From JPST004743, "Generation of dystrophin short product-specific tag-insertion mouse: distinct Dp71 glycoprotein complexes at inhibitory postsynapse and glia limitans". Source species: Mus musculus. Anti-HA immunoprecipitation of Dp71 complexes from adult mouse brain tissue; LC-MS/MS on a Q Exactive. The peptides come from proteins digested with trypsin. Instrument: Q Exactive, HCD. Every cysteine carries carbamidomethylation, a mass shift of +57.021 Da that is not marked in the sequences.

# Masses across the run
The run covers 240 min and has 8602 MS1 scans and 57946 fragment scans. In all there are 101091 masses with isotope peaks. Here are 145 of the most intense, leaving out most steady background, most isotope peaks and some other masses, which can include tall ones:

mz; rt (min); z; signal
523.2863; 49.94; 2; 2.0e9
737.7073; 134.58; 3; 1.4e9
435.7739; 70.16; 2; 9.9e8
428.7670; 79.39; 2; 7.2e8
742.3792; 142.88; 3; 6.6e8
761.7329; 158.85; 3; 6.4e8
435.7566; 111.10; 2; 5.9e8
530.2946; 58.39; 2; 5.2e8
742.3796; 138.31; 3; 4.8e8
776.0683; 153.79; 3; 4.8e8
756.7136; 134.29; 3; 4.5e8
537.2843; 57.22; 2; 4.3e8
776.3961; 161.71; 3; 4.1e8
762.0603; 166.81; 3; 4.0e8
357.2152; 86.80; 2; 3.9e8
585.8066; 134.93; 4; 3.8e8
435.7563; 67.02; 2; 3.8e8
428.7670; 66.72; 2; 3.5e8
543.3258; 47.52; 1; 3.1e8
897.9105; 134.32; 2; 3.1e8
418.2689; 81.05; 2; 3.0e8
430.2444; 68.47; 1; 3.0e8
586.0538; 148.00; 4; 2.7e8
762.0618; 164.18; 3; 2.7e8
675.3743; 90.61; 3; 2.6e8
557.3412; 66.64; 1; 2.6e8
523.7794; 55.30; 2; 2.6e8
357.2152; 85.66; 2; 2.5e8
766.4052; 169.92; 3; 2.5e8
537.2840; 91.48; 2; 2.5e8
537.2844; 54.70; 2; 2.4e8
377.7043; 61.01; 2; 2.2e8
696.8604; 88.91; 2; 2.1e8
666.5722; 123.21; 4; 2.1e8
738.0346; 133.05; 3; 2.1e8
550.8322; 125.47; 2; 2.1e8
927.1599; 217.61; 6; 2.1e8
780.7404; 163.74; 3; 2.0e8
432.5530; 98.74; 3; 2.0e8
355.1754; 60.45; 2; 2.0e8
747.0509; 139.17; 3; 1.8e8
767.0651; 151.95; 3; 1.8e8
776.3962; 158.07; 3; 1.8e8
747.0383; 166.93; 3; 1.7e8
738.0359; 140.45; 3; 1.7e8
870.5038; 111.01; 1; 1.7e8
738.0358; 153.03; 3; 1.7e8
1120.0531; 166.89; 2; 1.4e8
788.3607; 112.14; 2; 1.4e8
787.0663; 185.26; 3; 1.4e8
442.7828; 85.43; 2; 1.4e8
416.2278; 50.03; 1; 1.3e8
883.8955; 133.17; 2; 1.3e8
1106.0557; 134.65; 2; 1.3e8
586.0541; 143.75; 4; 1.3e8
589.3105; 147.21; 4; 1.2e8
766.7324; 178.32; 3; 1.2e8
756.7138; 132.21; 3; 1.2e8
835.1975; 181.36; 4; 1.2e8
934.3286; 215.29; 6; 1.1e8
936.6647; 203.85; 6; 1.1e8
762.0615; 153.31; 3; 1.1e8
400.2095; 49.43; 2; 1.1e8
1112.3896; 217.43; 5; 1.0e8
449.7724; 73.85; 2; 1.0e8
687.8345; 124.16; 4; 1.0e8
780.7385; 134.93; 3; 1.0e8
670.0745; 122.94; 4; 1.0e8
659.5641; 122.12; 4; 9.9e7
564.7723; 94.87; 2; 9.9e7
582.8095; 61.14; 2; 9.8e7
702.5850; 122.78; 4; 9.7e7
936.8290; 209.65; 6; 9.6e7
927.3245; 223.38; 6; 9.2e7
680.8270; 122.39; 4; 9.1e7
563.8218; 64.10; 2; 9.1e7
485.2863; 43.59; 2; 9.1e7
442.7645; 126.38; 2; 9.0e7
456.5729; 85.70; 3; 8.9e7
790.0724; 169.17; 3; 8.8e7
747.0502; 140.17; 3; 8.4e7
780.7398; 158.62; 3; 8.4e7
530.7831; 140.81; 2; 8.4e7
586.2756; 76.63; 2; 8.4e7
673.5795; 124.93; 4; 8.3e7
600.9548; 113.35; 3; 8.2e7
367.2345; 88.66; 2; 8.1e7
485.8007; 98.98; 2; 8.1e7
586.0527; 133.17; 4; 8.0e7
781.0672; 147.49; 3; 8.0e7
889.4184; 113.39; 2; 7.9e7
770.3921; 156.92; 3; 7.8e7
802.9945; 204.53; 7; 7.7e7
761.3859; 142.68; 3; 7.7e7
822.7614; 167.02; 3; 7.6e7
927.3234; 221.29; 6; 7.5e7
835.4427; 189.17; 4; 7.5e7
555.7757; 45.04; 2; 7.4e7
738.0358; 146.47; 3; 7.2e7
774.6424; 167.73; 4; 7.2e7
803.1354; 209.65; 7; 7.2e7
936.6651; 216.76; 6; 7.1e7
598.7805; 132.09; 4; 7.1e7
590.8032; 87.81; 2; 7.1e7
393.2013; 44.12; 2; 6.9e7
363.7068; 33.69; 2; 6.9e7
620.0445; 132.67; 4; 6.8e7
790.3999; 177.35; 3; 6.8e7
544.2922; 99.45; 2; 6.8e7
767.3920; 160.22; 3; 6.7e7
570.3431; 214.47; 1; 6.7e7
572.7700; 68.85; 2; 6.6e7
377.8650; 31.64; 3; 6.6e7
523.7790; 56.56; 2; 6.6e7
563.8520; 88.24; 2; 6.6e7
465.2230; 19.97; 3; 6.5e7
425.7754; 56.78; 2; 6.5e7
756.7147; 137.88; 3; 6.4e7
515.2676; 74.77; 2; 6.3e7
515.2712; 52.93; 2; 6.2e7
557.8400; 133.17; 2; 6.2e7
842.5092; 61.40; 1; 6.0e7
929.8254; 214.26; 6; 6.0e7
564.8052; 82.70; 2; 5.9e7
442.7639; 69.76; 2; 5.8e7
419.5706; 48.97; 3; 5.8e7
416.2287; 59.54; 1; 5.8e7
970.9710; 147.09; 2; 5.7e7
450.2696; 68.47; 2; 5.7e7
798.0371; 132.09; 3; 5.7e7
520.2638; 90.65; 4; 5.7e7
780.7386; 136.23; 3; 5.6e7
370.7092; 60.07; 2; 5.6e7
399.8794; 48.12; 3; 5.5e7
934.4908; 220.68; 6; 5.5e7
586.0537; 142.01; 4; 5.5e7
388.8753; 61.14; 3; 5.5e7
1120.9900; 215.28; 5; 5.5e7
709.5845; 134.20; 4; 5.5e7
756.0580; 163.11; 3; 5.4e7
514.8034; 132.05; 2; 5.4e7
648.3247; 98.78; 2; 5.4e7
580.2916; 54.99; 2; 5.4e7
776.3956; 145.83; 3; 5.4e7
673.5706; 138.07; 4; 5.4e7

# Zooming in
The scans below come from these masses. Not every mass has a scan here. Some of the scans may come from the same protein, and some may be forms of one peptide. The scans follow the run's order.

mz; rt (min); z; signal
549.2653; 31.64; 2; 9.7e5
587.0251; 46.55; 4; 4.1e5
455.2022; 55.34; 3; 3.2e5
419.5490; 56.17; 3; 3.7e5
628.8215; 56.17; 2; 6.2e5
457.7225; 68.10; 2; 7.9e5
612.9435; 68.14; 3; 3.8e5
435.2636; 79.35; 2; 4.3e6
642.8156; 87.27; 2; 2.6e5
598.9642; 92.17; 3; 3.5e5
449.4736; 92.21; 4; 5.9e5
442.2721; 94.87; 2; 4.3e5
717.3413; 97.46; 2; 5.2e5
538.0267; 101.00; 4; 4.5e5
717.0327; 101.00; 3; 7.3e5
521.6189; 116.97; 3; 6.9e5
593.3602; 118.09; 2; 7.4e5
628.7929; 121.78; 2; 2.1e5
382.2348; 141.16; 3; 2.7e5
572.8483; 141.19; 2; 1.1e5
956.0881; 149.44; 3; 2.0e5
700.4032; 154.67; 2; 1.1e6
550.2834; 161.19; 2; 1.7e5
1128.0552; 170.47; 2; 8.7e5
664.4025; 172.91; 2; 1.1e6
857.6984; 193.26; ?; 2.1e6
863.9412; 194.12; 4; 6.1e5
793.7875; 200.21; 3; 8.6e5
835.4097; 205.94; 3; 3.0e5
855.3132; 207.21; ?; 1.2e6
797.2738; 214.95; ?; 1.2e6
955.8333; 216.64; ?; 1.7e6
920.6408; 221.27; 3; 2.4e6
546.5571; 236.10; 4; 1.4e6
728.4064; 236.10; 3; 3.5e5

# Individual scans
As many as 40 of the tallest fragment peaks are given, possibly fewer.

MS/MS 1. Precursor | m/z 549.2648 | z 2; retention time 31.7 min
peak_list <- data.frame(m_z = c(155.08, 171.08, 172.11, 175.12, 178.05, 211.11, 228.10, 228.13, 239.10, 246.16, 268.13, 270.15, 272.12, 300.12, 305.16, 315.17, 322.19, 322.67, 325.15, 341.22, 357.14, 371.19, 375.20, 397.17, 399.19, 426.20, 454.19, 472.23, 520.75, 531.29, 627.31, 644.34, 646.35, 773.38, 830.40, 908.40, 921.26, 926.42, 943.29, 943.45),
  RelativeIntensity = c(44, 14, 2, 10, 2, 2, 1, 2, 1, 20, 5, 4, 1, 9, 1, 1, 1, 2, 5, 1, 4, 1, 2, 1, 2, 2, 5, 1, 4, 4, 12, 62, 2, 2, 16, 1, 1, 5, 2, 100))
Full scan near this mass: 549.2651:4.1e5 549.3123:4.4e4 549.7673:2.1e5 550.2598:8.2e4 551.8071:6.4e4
First choice: no reliable match

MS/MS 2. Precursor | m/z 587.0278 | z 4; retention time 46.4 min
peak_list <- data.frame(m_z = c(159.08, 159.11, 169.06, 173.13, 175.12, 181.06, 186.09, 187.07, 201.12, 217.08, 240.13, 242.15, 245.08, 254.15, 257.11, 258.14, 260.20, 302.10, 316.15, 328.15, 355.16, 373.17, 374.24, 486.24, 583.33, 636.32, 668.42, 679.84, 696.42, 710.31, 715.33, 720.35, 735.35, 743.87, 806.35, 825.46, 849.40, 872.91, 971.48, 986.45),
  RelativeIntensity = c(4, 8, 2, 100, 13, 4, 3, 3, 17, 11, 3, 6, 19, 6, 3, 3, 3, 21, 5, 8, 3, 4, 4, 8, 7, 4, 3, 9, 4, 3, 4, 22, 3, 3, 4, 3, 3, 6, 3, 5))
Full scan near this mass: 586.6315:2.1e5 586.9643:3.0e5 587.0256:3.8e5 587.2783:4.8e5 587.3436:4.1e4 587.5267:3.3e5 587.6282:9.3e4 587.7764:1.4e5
First choice: SLDEGVSVEGEKEHEPHSSHR
Confidence: fairly high, 90%
Lower-ranked matches: none
From: Voltage-dependent R-type calcium channel subunit alpha-1E (Cacna1e, Q61290)
Labelled peaks:
int EG-CO	159.08
int EG-H2O	169.06
a_2+	173.13
y_1+	175.12
int EG	187.07
b_2+	201.12
int DE-CO	217.08
int EK-H2O	240.13
int DE	245.08
int EK	258.14
int DEG	302.10
b_3+	316.15
int EGVS	373.17
y_4+	486.24
y_12++	715.33
y_6+	720.35
y_15++	872.91
y_8+	986.45

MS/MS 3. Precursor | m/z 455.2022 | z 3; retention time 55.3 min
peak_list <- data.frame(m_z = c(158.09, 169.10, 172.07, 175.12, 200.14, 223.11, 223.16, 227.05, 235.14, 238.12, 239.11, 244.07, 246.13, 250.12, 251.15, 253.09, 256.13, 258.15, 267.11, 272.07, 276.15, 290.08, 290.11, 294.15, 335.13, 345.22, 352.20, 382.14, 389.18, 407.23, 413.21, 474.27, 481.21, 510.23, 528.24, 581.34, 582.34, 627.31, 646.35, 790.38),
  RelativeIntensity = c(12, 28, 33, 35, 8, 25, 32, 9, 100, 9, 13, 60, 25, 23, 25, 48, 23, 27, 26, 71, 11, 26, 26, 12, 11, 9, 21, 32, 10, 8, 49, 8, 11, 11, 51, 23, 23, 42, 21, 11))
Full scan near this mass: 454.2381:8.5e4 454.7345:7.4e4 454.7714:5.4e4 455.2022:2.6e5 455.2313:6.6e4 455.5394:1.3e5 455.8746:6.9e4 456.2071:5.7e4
First choice: ECIGNYVDHEK
Confidence: high, 99%
Lower-ranked matches: none
From: Voltage-dependent R-type calcium channel subunit alpha-1E (Cacna1e, Q61290)
Labelled peaks:
y_2-H2O+	258.15
b_2-H2O+	272.07
y_2+	276.15
b_2+	290.08
int GNY	335.13
int DHE	382.14
y_3+	413.21
int VDHE	481.21
y_4-H2O+	510.23
y_4+	528.24
y_5+	627.31
y_6+	790.38

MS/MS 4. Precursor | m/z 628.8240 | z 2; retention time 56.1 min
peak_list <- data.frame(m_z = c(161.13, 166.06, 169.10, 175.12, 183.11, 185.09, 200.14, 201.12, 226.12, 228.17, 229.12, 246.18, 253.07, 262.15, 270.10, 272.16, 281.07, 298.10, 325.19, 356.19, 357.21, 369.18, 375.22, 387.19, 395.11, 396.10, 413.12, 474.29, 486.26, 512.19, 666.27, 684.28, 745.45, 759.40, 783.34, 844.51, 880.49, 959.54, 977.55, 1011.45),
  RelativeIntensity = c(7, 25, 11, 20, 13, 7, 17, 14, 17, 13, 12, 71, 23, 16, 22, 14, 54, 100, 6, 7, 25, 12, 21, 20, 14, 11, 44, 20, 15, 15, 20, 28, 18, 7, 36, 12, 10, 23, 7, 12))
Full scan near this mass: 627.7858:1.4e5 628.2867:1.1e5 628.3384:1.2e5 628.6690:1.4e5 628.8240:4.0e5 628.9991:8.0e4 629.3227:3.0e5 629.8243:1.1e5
First choice: CHDVTAVVEVK
Confidence: high, 99%
Lower-ranked matches: none
From: Secreted frizzled-related protein 3 (Frzb, P97401)
Labelled peaks:
int VT-H2O	183.11
int VT	201.12
y_2-H2O+	228.17
int VE	229.12
y_2+	246.18
a_2+	270.10
int VTA	272.16
b_2+	298.10
y_3-H2O+	357.21
y_3+	375.22
int DVTA	387.19
b_3-H2O+	395.11
b_3+	413.12
y_4+	474.29
b_4+	512.19
b_6-H2O+	666.27
b_6+	684.28
y_7+	745.45
y_8+	844.51
y_9+	959.54
b_9+	1011.45

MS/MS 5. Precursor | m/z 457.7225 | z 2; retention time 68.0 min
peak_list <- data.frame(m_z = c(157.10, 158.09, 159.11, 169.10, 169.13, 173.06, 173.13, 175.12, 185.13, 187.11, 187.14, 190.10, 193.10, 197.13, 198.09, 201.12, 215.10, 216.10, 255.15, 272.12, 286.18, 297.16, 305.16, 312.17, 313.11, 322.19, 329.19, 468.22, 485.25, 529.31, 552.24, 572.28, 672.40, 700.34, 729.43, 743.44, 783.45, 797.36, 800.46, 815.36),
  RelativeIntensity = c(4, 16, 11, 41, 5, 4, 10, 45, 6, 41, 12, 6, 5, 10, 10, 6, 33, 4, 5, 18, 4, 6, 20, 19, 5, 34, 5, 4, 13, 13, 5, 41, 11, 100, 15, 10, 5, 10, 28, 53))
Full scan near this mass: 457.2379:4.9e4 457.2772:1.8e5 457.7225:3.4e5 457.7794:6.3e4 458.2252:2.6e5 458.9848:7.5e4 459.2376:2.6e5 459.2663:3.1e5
First choice: VDGASYFR
Confidence: high, 99%
Lower-ranked matches: none
From: Voltage-dependent R-type calcium channel subunit alpha-1E (Cacna1e, Q61290)
Labelled peaks:
y_1-NH3+	158.09
int DG	173.06
y_1+	175.12
a_2+	187.11
int GAS-H2O	198.09
b_2+	215.10
int GAS	216.10
b_3+	272.12
y_2-NH3+	305.16
y_2+	322.19
y_3-NH3+	468.22
y_3+	485.25
y_4+	572.28
y_6+	700.34
y_7-H2O+	797.36
y_7+	815.36

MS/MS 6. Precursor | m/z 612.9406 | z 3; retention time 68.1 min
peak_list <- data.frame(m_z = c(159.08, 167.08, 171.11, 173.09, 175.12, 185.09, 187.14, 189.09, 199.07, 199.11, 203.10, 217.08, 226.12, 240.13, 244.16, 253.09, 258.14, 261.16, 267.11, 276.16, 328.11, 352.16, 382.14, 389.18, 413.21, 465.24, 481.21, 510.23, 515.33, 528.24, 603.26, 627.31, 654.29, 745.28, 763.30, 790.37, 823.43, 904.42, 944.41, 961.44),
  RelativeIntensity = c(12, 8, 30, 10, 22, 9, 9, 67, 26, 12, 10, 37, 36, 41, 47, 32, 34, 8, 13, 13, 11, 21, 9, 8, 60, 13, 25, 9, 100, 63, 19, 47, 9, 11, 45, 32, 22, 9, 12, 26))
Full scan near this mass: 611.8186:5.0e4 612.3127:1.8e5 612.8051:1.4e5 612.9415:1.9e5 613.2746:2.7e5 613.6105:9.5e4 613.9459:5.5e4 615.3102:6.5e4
Compared with scan 3, this peptide measures about 473.22 Da heavier. Recurring here: scan 3's y_2+, y_3+, y_4+, y_5+ and y_6+. Shifted by that mass: that scan's b_2+ to 763.30 (b_6+ here).
First choice: DTEKECIGNYVDHEK
Confidence: high, 99%
Lower-ranked matches: none
From: Voltage-dependent R-type calcium channel subunit alpha-1E (Cacna1e, Q61290)
Labelled peaks:
int IG	171.11
a_2+	189.09
b_2-H2O+	199.07
b_2+	217.08
int DH	253.09
y_2-H2O+	258.14
int HE	267.11
y_2+	276.16
b_3-H2O+	328.11
int VDH	352.16
int DHE	382.14
y_3+	413.21
int VDHE	481.21
y_4-H2O+	510.23
y_4+	528.24
b_5+	603.26
y_5+	627.31
b_6-H2O+	745.28
b_6+	763.30
y_6+	790.37
y_7+	904.42
y_8-NH3+	944.41
y_8+	961.44

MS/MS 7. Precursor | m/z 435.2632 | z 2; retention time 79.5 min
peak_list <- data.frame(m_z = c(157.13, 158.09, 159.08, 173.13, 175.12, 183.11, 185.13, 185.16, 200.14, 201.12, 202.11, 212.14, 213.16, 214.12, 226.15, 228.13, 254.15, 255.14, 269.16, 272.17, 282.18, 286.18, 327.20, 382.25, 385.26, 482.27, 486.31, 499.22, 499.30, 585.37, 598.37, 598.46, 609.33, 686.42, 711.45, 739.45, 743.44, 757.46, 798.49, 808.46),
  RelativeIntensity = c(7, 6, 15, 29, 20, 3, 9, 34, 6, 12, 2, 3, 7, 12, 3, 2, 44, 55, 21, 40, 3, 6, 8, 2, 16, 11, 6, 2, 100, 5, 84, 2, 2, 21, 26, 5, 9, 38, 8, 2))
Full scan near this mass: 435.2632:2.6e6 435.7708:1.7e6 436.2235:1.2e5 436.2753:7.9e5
First choice: ASLVNIPR
Confidence: high, 99%
Lower-ranked matches: none
From: Secreted frizzled-related protein 3 (Frzb, P97401)
Labelled peaks:
y_1-NH3+	158.09
b_2+	159.08
int SL-CO	173.13
y_1+	175.12
int SL-H2O	183.11
int LV-CO	185.16
int NI-CO	200.14
int SL	201.12
int LV	213.16
int VN	214.12
int NI	228.13
b_3-H2O+	254.15
y_2-NH3+	255.14
y_2+	272.17
int LVN	327.20
y_3+	385.26
y_4-NH3+	482.27
y_4+	499.30
y_6+	711.45
y_7+	798.49

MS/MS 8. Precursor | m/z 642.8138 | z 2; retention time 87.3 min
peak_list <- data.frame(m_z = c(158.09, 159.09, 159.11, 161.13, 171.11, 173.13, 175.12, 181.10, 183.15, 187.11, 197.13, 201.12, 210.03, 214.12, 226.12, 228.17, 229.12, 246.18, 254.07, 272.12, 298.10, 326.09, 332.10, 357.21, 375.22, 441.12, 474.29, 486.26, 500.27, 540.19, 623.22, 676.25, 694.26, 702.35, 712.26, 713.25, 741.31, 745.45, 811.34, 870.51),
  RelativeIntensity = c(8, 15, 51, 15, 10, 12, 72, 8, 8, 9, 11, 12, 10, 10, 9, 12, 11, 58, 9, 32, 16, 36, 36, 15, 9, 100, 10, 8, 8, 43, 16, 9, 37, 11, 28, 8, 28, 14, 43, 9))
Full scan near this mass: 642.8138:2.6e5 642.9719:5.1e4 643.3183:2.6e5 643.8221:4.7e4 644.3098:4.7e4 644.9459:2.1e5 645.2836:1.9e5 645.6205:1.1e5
Against scan 4, this peptide measures about 27.98 Da heavier. Recurring here: scan 4's y_2+, y_3+, y_4+ and y_7+.
First choice: [Formyl]-CHDVTAVVEVK
Confidence: fairly high, 90%
Lower-ranked matches: none
From: Secreted frizzled-related protein 3 (Frzb, P97401)
Labelled peaks:
int AV	171.11
int VT-CO	173.13
int VT	201.12
y_2-H2O+	228.17
int VE	229.12
y_2+	246.18
a_2+	298.10
b_2+	326.09
y_3-H2O+	357.21
y_3+	375.22
b_3+	441.12
y_4+	474.29
b_4+	540.19
b_5-H2O+	623.22
b_6-H2O+	694.26
y_7+	745.45
b_7+	811.34

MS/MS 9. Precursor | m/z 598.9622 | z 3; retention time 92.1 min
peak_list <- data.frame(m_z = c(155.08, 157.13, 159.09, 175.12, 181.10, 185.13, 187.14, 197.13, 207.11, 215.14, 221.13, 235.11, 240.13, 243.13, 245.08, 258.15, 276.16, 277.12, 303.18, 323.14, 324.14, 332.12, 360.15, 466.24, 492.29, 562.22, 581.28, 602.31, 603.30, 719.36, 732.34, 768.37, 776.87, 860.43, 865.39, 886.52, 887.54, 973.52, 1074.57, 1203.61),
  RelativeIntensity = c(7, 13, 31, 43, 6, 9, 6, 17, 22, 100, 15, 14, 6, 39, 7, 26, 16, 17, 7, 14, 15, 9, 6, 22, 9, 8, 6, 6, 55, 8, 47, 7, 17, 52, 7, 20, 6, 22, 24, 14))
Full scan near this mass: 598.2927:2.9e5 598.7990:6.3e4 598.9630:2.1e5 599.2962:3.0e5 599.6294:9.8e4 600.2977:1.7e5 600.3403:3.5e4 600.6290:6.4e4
First choice: LEDSFETLKEHYQR
Confidence: high, 99%
Lower-ranked matches: none
From: Transmembrane and coiled-coil domains protein 1 (Tmcc1, Q69ZZ6)
Labelled peaks:
y_1+	175.12
int SF-CO	207.11
a_2+	215.14
int SF	235.11
int KE-H2O	240.13
b_2+	243.13
int ED	245.08
int KE	258.15
int FE	277.12
y_2+	303.18
y_3+	466.24
y_9++	602.31
y_4+	603.30
y_11++	719.36
y_5+	732.34
y_12-NH3++	768.37
y_12++	776.87
y_6+	860.43
y_7+	973.52
y_8+	1074.57
y_9+	1203.61

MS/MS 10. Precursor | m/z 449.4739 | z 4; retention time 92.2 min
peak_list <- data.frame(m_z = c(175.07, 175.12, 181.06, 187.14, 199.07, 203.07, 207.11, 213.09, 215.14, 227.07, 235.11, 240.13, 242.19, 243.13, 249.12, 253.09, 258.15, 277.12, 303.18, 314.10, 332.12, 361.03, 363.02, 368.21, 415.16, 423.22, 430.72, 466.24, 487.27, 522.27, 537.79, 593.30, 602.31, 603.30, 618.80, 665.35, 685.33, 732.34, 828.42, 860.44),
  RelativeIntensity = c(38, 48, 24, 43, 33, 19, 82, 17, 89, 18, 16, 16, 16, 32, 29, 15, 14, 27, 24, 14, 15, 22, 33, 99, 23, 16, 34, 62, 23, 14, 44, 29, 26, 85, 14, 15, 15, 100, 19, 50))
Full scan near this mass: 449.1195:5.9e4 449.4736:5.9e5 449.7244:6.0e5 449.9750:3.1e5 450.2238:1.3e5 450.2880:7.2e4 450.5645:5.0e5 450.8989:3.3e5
Same neutral mass as scan 9, at another charge and at about the same time. Shared peaks include scan 9's b_2+, y_1+, y_2+, y_3+, y_4+, y_5+, y_6+ and y_9++.
First choice: LEDSFETLKEHYQR
Confidence: high, 99%
Lower-ranked matches: none
From: Transmembrane and coiled-coil domains protein 1 (Tmcc1, Q69ZZ6)
Labelled peaks:
int DS-CO	175.07
y_1+	175.12
int DS	203.07
int SF-CO	207.11
a_2+	215.14
int SF	235.11
int KE-H2O	240.13
int LK	242.19
b_2+	243.13
int FE-CO	249.12
int KE	258.15
int FE	277.12
y_2+	303.18
y_6++	430.72
y_3+	466.24
y_7++	487.27
y_8++	537.79
y_9-H2O++	593.30
y_9++	602.31
y_4+	603.30
y_5+	732.34
y_6+	860.44

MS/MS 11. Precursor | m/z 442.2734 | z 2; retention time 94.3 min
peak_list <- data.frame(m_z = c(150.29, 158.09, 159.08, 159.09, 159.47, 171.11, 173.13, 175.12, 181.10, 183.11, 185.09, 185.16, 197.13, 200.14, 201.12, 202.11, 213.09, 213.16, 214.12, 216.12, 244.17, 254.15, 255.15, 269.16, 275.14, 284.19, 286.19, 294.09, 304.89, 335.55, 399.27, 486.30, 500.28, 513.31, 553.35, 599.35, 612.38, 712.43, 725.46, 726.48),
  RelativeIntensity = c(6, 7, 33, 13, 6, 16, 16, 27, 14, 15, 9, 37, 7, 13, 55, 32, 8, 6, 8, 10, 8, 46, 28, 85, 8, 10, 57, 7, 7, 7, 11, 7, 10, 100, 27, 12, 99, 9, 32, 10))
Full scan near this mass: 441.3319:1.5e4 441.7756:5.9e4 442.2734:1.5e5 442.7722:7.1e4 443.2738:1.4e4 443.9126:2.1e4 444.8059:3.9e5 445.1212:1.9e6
Against scan 7, the neutral mass is about 14.02 Da heavier. Recurring here: scan 7's b_2+. Shifted by that mass: scan 7's y_2+ to 286.19, y_3+ to 399.27, y_4+ to 513.31, y_6+ to 725.46.
First choice: ASLVNIPR[Methyl]
Confidence: medium, 65%
Lower-ranked matches: none of these [very low, 35%]
From: Secreted frizzled-related protein 3 (Frzb, P97401), if the peptide is right
Labelled peaks:
b_2+	159.08
int SL-CO	173.13
int SL-H2O	183.11
int LV-CO	185.16
int SL	201.12
int LV	213.16
int VN	214.12
a_3+	244.17
b_3-H2O+	254.15
y_2-NH3+	269.16
y_2+	286.19
y_3+	399.27
y_4+	513.31
y_5+	612.38
y_6+	725.46

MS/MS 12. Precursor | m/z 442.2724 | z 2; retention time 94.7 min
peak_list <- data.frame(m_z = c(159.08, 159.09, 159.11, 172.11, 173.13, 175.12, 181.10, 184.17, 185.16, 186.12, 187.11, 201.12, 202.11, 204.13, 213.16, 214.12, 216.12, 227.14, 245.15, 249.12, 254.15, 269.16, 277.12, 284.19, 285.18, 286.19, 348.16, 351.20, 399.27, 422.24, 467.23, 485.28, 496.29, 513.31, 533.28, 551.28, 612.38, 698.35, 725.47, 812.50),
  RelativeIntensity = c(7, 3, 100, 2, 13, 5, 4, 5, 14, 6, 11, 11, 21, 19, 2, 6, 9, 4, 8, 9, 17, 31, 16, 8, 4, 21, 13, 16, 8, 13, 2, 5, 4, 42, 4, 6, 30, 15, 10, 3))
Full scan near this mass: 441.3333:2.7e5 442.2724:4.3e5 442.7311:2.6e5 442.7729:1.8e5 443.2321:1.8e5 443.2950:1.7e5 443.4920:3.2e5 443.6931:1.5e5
Relative to scan 7, the neutral mass is about 14.02 Da heavier. Shared peaks include scan 7's b_2+. Moved by the same mass: scan 7's y_2+ to 286.19, y_3+ to 399.27, y_4+ to 513.31, y_6+ to 725.47, y_7+ to 812.50.
First choice: ASLVNIPR[Methyl]
Confidence: fairly high, 85%
Lower-ranked matches: none of these [very low, 15%]
From: Secreted frizzled-related protein 3 (Frzb, P97401)
Labelled peaks:
b_2+	159.08
y_1-NH3+	172.11
b_3-H2O+	254.15
y_2-NH3+	269.16
y_2+	286.19
y_3+	399.27
y_4-NH3+	496.29
y_4+	513.31
y_5+	612.38
y_6+	725.47
y_7+	812.50

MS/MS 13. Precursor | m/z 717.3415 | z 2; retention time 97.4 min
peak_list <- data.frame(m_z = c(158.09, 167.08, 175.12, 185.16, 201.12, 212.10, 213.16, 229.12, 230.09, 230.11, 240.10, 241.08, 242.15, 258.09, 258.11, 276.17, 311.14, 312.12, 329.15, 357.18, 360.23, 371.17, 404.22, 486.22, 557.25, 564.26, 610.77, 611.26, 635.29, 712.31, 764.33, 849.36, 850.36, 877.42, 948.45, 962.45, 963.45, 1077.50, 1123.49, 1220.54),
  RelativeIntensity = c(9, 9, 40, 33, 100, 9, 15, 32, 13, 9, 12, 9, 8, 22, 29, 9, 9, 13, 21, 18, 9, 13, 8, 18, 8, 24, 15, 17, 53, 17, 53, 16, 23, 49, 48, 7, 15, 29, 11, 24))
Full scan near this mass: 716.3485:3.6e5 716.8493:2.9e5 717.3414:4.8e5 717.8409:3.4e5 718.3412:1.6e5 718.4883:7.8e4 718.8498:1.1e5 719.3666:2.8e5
First choice: DIQEALEACQTR
Confidence: high, 99%
Lower-ranked matches: none
From: Transmembrane and coiled-coil domains protein 1 (Tmcc1, Q69ZZ6)
Labelled peaks:
y_1-NH3+	158.09
y_1+	175.12
a_2+	201.12
int QT-H2O	212.10
b_2+	229.12
int QT	230.11
int QE-H2O	240.10
int IQ	242.15
int QE	258.11
y_2+	276.17
int QEA-H2O	311.14
int QEA	329.15
b_3+	357.18
y_3+	404.22
b_4+	486.22
b_5+	557.25
y_4+	564.26
y_5+	635.29
y_6+	764.33
y_7+	877.42
y_8+	948.45
y_9+	1077.50
Likely also present: VLPCLHTFCER/2 at m/z 716.35, with b_2+ 213.16, y_4+ 611.26, y_5+ 712.31, y_6+ 849.36, y_7+ 962.45

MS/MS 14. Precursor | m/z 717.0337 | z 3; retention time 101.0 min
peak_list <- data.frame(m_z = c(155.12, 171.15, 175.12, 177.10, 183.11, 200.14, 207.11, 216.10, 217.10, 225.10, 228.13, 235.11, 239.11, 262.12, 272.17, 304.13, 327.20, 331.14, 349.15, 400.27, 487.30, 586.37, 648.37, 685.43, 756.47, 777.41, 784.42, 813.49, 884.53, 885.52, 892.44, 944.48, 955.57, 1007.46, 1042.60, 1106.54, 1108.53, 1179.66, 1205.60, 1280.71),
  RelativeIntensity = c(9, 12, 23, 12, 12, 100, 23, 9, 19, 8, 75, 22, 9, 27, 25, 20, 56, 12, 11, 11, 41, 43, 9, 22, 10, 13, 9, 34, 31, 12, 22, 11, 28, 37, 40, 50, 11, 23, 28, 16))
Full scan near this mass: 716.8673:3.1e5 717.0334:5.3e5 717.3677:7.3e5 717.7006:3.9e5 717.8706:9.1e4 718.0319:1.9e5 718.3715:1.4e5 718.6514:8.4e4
First choice: GGFSSFSQATHSAAGAVVSKPR
Confidence: high, 99%
Lower-ranked matches: none
From: Transmembrane and coiled-coil domains protein 1 (Tmcc1, Q69ZZ6)
Labelled peaks:
y_1+	175.12
int FS-CO	207.11
int SQ	216.10
int FS-H2O	217.10
int HS	225.10
int GAV	228.13
int FS	235.11
int TH	239.11
b_3+	262.12
y_2+	272.17
int GAVV	327.20
b_4-H2O+	331.14
b_4+	349.15
y_3+	400.27
y_4+	487.30
y_5+	586.37
y_6+	685.43
y_7+	756.47
y_8+	813.49
y_9+	884.53
y_19++	944.48
y_10+	955.57
y_11+	1042.60
y_12+	1179.66
y_13+	1280.71

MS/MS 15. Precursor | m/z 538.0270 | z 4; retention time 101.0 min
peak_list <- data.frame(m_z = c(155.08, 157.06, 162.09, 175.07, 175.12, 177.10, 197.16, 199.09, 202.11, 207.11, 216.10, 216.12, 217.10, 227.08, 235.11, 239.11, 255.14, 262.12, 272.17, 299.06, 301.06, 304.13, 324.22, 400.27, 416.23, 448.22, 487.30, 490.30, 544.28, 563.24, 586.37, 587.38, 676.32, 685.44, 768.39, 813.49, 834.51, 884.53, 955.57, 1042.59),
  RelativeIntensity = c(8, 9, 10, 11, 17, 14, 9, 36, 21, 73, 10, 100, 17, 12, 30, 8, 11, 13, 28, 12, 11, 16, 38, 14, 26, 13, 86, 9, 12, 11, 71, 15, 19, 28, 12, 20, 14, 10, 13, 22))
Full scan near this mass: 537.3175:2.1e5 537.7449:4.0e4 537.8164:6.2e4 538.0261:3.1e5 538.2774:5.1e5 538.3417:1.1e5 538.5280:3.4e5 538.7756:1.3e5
The same neutral mass as scan 14, at another charge and at about the same time. Shared peaks include scan 14's y_3+, y_4+, y_5+, y_6+, y_8+, y_9+, y_10+ and y_11+.
First choice: GGFSSFSQATHSAAGAVVSKPR
Confidence: high, 99%
Lower-ranked matches: none
From: Transmembrane and coiled-coil domains protein 1 (Tmcc1, Q69ZZ6)
Labelled peaks:
y_1+	175.12
y_2-NH3+	255.14
b_3+	262.12
y_2+	272.17
y_3+	400.27
y_4+	487.30
y_5+	586.37
y_6+	685.44
y_8+	813.49
y_9+	884.53
y_10+	955.57
y_11+	1042.59

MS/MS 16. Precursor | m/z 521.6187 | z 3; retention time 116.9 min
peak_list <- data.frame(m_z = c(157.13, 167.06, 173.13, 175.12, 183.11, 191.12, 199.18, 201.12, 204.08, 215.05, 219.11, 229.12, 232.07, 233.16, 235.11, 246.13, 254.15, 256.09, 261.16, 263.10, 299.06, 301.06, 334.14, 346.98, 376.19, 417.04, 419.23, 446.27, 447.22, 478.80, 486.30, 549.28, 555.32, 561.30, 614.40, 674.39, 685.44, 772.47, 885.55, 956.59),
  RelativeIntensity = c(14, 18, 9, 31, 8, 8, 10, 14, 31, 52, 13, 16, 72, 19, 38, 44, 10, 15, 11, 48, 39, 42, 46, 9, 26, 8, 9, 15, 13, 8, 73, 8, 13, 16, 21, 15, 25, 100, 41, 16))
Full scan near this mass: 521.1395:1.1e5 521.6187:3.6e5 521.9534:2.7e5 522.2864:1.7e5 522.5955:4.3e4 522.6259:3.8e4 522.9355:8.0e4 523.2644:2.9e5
First choice: ACIDFAISAKPLTR
Confidence: high, 99%
Lower-ranked matches: none
From: Voltage-dependent R-type calcium channel subunit alpha-1E (Cacna1e, Q61290) (or a close relative)
Labelled peaks:
int IS-CO	173.13
y_1+	175.12
int IS-H2O	183.11
int FA-CO	191.12
int IS	201.12
a_2+	204.08
int FA	219.11
int ID	229.12
b_2+	232.07
int DF-CO	235.11
int DF	263.10
int DFA	334.14
int IDF	376.19
int FAIS	419.23
int IDFA	447.22
y_9++	478.80
y_4+	486.30
y_5+	614.40
y_6+	685.44
y_7+	772.47
y_8+	885.55
y_9+	956.59

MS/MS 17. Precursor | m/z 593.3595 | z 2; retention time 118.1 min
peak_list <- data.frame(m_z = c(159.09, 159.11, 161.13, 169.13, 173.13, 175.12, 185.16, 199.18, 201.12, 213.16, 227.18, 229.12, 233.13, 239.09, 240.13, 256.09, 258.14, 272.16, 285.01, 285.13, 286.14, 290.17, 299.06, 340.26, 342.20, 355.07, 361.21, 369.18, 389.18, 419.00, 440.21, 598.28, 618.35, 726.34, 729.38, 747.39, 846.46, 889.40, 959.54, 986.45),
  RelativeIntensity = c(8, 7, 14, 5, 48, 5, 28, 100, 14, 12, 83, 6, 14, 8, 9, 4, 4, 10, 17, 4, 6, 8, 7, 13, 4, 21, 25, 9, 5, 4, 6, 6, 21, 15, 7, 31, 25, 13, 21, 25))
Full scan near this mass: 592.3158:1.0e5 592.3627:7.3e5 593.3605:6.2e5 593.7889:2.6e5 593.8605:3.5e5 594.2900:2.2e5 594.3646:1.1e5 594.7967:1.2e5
First choice: LLLVEGSIAEK[Methyl]
Confidence: low, 60%
Lower-ranked matches: LLLVEGSIAE[Methyl]K [very low, 25%]
Too few site-determining ions to place the modification firmly.
From: Secreted frizzled-related protein 3 (Frzb, P97401)
Labelled peaks for the leading candidate:
y_1+	161.13
int SI-CO	173.13
int LV-CO	185.16
a_2+	199.18
int SI	201.12
int LV	213.16
b_2+	227.18
int VE	229.12
int GSI-H2O	240.13
int GSI	258.14
y_2-H2O+	272.16
int VEG	286.14
y_2+	290.17
b_3+	340.26
int LVE	342.20
y_3+	361.21
y_6+	618.35
y_7-H2O+	729.38
y_7+	747.39
y_8+	846.46
y_9+	959.54

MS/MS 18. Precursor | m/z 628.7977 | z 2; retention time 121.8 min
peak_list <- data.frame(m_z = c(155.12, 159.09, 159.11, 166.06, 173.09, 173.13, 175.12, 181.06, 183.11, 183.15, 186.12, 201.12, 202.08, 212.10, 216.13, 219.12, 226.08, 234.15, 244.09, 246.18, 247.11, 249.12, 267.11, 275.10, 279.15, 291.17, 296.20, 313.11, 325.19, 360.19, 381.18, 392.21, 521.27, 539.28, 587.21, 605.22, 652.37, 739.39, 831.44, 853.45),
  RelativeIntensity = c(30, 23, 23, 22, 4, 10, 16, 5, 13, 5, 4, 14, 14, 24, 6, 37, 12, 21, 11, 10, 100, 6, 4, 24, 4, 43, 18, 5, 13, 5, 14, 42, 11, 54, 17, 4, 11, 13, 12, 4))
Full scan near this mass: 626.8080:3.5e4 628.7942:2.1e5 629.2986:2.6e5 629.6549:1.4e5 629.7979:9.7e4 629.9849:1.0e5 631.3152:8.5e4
First choice: [Gln->pyro-Glu]-QYENSIFTGSK
Confidence: high, 99%
Lower-ranked matches: none
From: Large ribosomal subunit protein mL65 (Mrps30, Q9D0G0)
Labelled peaks:
int SI-CO	173.13
int SI-H2O	183.11
int SI	201.12
int NS	202.08
y_2-H2O+	216.13
int EN-H2O	226.08
y_2+	234.15
int EN	244.09
a_2+	247.11
int FT	249.12
b_2+	275.10
y_3+	291.17
y_4+	392.21
y_5-H2O+	521.27
y_5+	539.28
b_5-H2O+	587.21
b_5+	605.22
y_6+	652.37
y_7+	739.39
y_8+	853.45

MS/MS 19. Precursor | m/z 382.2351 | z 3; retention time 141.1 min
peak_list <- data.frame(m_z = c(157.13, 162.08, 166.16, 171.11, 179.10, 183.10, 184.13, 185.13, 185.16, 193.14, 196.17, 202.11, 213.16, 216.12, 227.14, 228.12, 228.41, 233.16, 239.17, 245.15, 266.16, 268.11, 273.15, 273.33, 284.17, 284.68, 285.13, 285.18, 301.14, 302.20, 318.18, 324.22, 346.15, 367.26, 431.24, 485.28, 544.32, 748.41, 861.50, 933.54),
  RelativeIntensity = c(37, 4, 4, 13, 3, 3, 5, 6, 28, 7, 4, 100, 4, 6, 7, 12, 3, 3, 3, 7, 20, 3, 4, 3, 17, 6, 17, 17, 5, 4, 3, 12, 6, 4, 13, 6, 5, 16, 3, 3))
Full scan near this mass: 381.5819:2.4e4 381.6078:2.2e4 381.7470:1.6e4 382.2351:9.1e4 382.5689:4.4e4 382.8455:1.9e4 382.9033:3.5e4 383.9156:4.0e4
First choice: IVALGFIFHK
Confidence: high, 99%
Lower-ranked matches: none
From: Voltage-dependent R-type calcium channel subunit alpha-1E (Cacna1e, Q61290)
Labelled peaks:
a_2+	185.16
b_2+	213.16
y_3++	216.12
y_2-H2O+	266.16
y_2+	284.17
int LGF	318.18
y_3+	431.24
y_4+	544.32
y_6+	748.41
y_7+	861.50

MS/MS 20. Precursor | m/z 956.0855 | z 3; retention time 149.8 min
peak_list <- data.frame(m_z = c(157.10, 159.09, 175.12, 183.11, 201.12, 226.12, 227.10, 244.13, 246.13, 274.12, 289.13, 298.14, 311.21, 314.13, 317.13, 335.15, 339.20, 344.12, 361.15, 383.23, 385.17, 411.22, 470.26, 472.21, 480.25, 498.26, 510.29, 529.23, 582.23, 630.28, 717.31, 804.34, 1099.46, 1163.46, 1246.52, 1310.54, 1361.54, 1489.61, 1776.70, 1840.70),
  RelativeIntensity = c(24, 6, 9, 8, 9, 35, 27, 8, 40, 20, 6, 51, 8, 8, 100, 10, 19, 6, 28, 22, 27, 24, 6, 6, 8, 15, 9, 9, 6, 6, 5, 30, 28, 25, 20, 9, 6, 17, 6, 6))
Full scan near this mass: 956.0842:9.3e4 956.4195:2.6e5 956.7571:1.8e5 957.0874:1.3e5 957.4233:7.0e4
First choice: GVCISPEAIVTADGADFPM[Oxidation]DSSTGHCR
Confidence: fairly high, 90%
Lower-ranked matches: none
From: Secreted frizzled-related protein 3 (Frzb, P97401)
Labelled peaks:
b_2+	157.10
y_1+	175.12
a_3+	289.13
int PEA	298.14
int SPE	314.13
b_3+	317.13
y_2+	335.15
int CIS	361.15
int SPEA	385.17
int PEAI	411.22
y_3+	472.21
int PEAIV	510.29
y_4+	529.23
y_10++	582.23
y_5+	630.28
y_6+	717.31
y_7+	804.34
y_10-CH4SO+	1099.46
y_10+	1163.46
y_11-CH4SO+	1246.52
y_11+	1310.54
y_14-CH4SO+	1489.61
y_17+	1840.70

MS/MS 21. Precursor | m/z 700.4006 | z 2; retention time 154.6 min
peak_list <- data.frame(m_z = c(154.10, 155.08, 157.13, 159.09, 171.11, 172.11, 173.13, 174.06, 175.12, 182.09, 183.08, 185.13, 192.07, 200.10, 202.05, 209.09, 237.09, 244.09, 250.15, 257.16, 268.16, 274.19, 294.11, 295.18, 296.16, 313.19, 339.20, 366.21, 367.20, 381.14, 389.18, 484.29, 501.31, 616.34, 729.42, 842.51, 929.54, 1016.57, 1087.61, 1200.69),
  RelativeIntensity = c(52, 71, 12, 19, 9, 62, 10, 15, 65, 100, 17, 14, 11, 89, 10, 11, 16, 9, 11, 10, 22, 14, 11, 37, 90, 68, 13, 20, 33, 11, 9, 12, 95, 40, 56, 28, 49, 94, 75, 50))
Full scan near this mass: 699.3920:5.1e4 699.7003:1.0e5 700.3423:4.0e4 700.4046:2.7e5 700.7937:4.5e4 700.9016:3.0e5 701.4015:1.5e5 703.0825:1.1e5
First choice: QALASSILDQVVR
Confidence: high, 99%
Lower-ranked matches: none
From: Large ribosomal subunit protein mL65 (Mrps30, Q9D0G0)
Labelled peaks:
int AL-CO	157.13
a_2+	172.11
y_1+	175.12
b_2-H2O+	182.09
b_2-NH3+	183.08
int AL	185.13
b_2+	200.10
int DQ	244.09
y_2-NH3+	257.16
y_2+	274.19
b_3-H2O+	295.18
b_3-NH3+	296.16
b_3+	313.19
b_4-H2O+	366.21
b_4-NH3+	367.20
y_4-NH3+	484.29
y_4+	501.31
y_5+	616.34
y_6+	729.42
y_7+	842.51
y_8+	929.54
y_9+	1016.57
y_10+	1087.61
y_11+	1200.69

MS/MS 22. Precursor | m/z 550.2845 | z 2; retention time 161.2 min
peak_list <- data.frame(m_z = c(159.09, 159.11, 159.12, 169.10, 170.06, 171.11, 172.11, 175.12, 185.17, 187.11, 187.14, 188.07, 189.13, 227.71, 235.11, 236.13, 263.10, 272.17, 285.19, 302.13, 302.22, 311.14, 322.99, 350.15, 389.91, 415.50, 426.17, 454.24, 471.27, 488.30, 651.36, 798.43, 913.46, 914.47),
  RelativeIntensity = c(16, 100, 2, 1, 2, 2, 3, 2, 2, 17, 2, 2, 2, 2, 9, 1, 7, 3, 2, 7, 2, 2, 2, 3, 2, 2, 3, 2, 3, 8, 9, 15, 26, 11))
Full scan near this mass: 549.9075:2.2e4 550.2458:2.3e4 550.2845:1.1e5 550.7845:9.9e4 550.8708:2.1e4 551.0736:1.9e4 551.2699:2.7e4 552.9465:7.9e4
First choice: SVDFYWLR[Methyl]
Confidence: fairly high, 90%
Lower-ranked matches: none
From: Large ribosomal subunit protein mL65 (Mrps30, Q9D0G0)
Labelled peaks:
immonium W	159.09
a_2+	159.11
b_2-H2O+	169.10
y_1-NH3+	172.11
b_2+	187.11
y_1+	189.13
int DF-CO	235.11
int DF	263.10
y_2-NH3+	285.19
b_3+	302.13
y_2+	302.22
int FY	311.14
int YW	350.15
int DFY	426.17
y_3-NH3+	471.27
y_3+	488.30
y_4+	651.36
y_5+	798.43
y_6+	913.46

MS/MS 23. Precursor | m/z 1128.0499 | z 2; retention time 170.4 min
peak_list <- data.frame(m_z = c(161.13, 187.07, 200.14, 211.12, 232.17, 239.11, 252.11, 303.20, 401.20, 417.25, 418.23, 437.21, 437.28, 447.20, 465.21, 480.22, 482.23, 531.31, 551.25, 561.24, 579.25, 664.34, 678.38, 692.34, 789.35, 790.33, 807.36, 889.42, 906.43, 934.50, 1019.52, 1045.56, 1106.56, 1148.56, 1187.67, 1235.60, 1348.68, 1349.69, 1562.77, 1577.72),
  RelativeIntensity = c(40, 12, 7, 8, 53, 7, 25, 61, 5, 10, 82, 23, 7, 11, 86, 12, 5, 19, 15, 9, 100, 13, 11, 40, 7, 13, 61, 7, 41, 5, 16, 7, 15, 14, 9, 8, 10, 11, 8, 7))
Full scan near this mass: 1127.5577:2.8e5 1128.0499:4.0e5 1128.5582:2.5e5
First choice: no confident match

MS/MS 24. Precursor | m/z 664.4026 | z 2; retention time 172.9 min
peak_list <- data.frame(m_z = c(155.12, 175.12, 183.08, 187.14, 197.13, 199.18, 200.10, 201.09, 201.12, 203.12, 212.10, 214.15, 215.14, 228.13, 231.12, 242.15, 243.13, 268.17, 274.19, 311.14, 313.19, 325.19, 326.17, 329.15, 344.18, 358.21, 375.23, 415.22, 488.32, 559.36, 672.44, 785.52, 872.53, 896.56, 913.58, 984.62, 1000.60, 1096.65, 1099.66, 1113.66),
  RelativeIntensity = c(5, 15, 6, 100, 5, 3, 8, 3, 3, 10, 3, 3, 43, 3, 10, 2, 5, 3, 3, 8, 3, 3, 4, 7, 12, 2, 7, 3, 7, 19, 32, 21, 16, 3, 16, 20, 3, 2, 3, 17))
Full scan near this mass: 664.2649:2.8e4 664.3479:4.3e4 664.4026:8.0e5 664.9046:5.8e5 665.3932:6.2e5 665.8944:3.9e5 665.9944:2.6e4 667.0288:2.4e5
First choice: TLEAQIIALTVR
Confidence: high, 99%
Lower-ranked matches: none
From: Small ribosomal subunit protein uS15m (Mrps15, Q9DC71)
Labelled peaks:
y_1+	175.12
int EA-H2O	183.08
a_2+	187.14
b_2-H2O+	197.13
int AQ	200.10
int EA	201.09
int TV	201.12
int QI-CO	214.15
b_2+	215.14
int QI	242.15
int LE	243.13
y_2+	274.19
int EAQ-H2O	311.14
int AQI	313.19
b_3-H2O+	326.17
int EAQ	329.15
b_3+	344.18
y_3-NH3+	358.21
y_3+	375.23
b_4+	415.22
y_4+	488.32
y_5+	559.36
y_6+	672.44
y_7+	785.52
y_8-NH3+	896.56
y_8+	913.58
y_9+	984.62
y_10+	1113.66

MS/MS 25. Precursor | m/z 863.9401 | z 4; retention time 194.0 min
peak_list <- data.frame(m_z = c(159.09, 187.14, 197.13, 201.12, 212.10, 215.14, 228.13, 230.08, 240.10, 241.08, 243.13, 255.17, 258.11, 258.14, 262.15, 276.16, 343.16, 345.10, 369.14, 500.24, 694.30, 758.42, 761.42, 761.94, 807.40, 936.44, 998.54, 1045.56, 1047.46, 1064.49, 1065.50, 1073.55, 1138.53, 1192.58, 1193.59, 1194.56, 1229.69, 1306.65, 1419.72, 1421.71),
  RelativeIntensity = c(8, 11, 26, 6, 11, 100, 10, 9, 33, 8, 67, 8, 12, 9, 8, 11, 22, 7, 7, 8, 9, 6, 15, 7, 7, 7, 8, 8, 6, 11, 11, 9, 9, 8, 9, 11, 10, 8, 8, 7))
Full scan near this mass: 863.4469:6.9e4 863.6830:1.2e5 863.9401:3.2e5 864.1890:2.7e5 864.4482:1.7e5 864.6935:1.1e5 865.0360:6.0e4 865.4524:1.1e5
First choice: LEEQLNDLTELHQNEILNLKQELASMEEK as its M+1 isotope
Confidence: medium, 80%
Lower-ranked matches: none of these [very low, 20%]
From: Transmembrane and coiled-coil domains protein 1 (Tmcc1, Q69ZZ6), if the peptide is right
Labelled peaks:
a_2+	215.14
int LN	228.13
int ND	230.08
int EQ-H2O	240.10
b_2+	243.13
int EQ	258.11
y_2-H2O+	258.14
y_2+	276.16
int LND	343.16
b_4+	500.24
y_6+	694.30
y_7+	807.40
y_8+	936.44
y_9-NH3+	1047.46
y_9+	1064.49
b_18-NH3++	1065.50
y_10+	1192.58
y_10+ iso1	1193.59
y_12+	1419.72

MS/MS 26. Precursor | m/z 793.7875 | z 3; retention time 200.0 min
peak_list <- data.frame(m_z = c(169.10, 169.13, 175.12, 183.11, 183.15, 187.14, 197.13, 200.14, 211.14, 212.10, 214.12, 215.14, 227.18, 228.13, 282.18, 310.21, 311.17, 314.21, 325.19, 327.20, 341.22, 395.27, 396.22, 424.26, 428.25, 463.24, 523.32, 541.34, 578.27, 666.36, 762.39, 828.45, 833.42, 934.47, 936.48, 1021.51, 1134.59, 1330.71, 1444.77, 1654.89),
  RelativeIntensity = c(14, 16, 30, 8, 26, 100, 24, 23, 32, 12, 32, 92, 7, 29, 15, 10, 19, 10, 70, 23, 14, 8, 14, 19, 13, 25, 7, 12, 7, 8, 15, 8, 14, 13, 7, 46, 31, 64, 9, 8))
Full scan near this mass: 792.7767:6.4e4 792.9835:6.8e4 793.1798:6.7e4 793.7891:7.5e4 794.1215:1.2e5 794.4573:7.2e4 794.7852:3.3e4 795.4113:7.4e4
First choice: TLVNLLAPLNPVLSTAALDCKR
Confidence: high, 99%
Lower-ranked matches: none
From: Large ribosomal subunit protein mL65 (Mrps30, Q9D0G0)
Labelled peaks:
int AP	169.10
y_1+	175.12
int PL-CO	183.15
a_2+	187.14
b_2-H2O+	197.13
int NL-CO	200.14
int PL	211.14
int NP	212.10
int VN	214.12
b_2+	215.14
int LL	227.18
int NL	228.13
int LAP	282.18
int PVL	310.21
int NPV	311.17
b_3+	314.21
int PLN	325.19
int LVN	327.20
int NLL	341.22
int LLAP	395.27
int APLN	396.22
int LNPV	424.26
b_4+	428.25
y_3+	463.24
b_5-H2O+	523.32
b_5+	541.34
y_4+	578.27
y_6+	762.39
y_7+	833.42
y_8+	934.47
y_9+	1021.51
y_10+	1134.59
y_12+	1330.71
y_13+	1444.77
y_15+	1654.89

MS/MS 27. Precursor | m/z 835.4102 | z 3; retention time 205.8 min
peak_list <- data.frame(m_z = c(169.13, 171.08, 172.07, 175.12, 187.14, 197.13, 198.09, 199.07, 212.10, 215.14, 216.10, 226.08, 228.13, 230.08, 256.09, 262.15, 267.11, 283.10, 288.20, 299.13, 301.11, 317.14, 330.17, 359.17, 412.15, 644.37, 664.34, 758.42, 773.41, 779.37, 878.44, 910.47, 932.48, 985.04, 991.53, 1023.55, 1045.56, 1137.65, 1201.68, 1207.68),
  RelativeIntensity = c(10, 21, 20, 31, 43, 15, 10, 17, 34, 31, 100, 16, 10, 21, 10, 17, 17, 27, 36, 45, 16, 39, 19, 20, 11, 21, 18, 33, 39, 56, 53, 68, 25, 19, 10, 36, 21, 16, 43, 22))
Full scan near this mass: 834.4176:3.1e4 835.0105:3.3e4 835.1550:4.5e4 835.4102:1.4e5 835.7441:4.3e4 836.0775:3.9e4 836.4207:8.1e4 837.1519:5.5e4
First choice: TNTLDMQSSGFDALLHEVQEIR
Confidence: fairly high, 90%
Lower-ranked matches: none
From: Transmembrane and coiled-coil domains protein 1 (Tmcc1, Q69ZZ6)
Labelled peaks:
y_1+	175.12
int TL-CO	187.14
int TL-H2O	197.13
b_2-H2O+	198.09
b_2-NH3+	199.07
int TL	215.14
b_2+	216.10
int VQ	228.13
int HE	267.11
y_2+	288.20
b_3-H2O+	299.13
b_3+	317.14
int TLD	330.17
y_5+	644.37
y_6+	773.41
y_7+	910.47
y_8+	1023.55
y_10+	1207.68

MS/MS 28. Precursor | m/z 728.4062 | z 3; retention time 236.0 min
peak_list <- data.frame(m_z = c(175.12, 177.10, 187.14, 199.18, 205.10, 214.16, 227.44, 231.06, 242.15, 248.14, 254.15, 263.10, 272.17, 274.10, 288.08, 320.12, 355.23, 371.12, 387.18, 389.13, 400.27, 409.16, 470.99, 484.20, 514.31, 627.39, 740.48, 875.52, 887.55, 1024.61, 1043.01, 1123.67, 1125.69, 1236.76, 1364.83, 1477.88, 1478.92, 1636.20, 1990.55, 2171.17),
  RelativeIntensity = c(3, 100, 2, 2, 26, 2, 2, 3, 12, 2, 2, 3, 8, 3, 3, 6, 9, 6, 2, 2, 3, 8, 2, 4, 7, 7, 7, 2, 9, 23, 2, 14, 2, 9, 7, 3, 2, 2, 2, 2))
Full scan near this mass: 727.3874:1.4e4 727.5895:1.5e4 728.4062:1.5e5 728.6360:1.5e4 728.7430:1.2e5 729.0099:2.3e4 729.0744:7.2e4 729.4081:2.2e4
First choice: GFDDGTLLQIVHFLLNKPR
Confidence: high, 99%
Lower-ranked matches: none
From: Large ribosomal subunit protein mL65 (Mrps30, Q9D0G0)
Labelled peaks:
y_1+	175.12
a_2+	177.10
b_2+	205.10
int LQ-CO	214.16
int DD	231.06
int LQ	242.15
int FD	263.10
y_2+	272.17
int DGT	274.10
int DDG	288.08
b_3+	320.12
int LLQ	355.23
int DDGT	389.13
y_3+	400.27
y_4+	514.31
y_5+	627.39
y_6+	740.48
y_7+	887.55
y_8+	1024.61
y_9+	1123.67
y_10+	1236.76
y_11+	1364.83

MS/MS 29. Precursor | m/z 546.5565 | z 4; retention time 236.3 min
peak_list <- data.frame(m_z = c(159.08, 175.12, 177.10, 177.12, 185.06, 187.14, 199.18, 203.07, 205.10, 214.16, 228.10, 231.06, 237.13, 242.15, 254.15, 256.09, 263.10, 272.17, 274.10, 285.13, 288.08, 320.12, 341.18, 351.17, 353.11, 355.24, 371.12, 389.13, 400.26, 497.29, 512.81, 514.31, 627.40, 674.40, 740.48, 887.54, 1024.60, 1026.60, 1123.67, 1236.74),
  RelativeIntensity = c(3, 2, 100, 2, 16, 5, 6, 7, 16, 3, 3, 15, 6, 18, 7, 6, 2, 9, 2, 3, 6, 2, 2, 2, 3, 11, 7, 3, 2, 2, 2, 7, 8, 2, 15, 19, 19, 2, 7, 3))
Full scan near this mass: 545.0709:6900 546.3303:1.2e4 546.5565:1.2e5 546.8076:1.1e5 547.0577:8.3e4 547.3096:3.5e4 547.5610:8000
Same neutral mass as scan 28, at another charge and at about the same time. Shared peaks include scan 28's y_2+, y_3+, y_4+, y_5+, y_6+, y_7+, y_8+ and y_9+.
First choice: GFDDGTLLQIVHFLLNKPR
Confidence: high, 99%
Lower-ranked matches: none
From: Large ribosomal subunit protein mL65 (Mrps30, Q9D0G0)
Labelled peaks:
int GT	159.08
y_1+	175.12
a_2+	177.10
int DD-CO	203.07
b_2+	205.10
int LQ-CO	214.16
int DD	231.06
int VH	237.13
int LQ	242.15
int DGT-H2O	256.09
int FD	263.10
y_2+	272.17
int DGT	274.10
int HF	285.13
int DDG	288.08
b_3+	320.12
int LLQ	355.24
int DDGT	389.13
y_3+	400.26
y_4-NH3+	497.29
y_8++	512.81
y_4+	514.31
y_5+	627.40
y_11-NH3++	674.40
y_6+	740.48
y_7+	887.54
y_8+	1024.60
y_9+	1123.67

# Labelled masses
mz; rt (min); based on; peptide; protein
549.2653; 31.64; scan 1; unlabelled; -
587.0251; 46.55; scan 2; SLDEGVSVEGEKEHEPHSSHR; Cacna1e
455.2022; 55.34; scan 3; ECIGNYVDHEK; Cacna1e
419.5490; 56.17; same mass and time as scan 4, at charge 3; CHDVTAVVEVK; Frzb
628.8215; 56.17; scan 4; CHDVTAVVEVK; Frzb
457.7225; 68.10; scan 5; VDGASYFR; Cacna1e
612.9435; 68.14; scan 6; DTEKECIGNYVDHEK; Cacna1e
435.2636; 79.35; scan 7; ASLVNIPR; Frzb
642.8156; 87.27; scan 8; [Formyl]-CHDVTAVVEVK; Frzb
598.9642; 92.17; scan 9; LEDSFETLKEHYQR; Tmcc1
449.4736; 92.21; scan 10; LEDSFETLKEHYQR; Tmcc1
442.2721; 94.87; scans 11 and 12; ASLVNIPR[Methyl]; Frzb
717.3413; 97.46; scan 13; DIQEALEACQTR; Tmcc1
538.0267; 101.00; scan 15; GGFSSFSQATHSAAGAVVSKPR; Tmcc1
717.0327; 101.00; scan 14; GGFSSFSQATHSAAGAVVSKPR; Tmcc1
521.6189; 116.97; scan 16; ACIDFAISAKPLTR; Cacna1e (or a close relative)
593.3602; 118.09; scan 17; LLLVEGSIAEK[Methyl] (site uncertain); Frzb
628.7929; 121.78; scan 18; [Gln->pyro-Glu]-QYENSIFTGSK; Mrps30
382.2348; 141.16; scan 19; IVALGFIFHK; Cacna1e
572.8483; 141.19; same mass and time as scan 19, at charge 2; IVALGFIFHK; Cacna1e
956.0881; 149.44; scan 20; GVCISPEAIVTADGADFPM[Oxidation]DSSTGHCR; Frzb
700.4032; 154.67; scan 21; QALASSILDQVVR; Mrps30
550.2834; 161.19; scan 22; SVDFYWLR[Methyl]; Mrps30
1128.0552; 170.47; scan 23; unlabelled; -
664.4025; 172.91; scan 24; TLEAQIIALTVR; Mrps15
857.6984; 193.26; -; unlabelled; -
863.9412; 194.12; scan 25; LEEQLNDLTELHQNEILNLKQELASMEEK as its M+1 isotope (uncertain); Tmcc1, if the peptide is right
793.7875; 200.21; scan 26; TLVNLLAPLNPVLSTAALDCKR; Mrps30
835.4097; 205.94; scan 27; TNTLDMQSSGFDALLHEVQEIR; Tmcc1
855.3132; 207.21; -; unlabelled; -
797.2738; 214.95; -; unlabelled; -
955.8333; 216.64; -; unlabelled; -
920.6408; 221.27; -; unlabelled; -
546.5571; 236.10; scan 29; GFDDGTLLQIVHFLLNKPR; Mrps30
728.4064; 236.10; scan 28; GFDDGTLLQIVHFLLNKPR; Mrps30

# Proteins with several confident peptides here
- Scans 2, 3, 5, 6, 16 and 19: 6 peptides of Voltage-dependent R-type calcium channel subunit alpha-1E (Cacna1e, Q61290). These scans cover residues 144-153, 453-460, 948-968, 1327-1341 and 1448-1461 of its 2272 residues. 1 of the peptides could also come from a close relative.
- Scans 4, 7, 8, 12, 17 and 20: 4 peptides of Secreted frizzled-related protein 3 (Frzb, P97401). These scans cover residues 145-171, 210-220, 225-232 and 267-277 of its 323 residues. Scan 11 may belong here too.
- Scans 9, 10, 13, 14, 15 and 27: 4 peptides of Transmembrane and coiled-coil domains protein 1 (Tmcc1, Q69ZZ6). These scans cover residues 345-366, 445-466, 472-485 and 543-554 of its 649 residues. Scan 25 may belong here too.
- Scans 18, 21, 22, 26, 28 and 29: 5 peptides of Large ribosomal subunit protein mL65 (Mrps30, Q9D0G0). These scans cover residues 164-206, 271-281 and 406-424 of its 442 residues.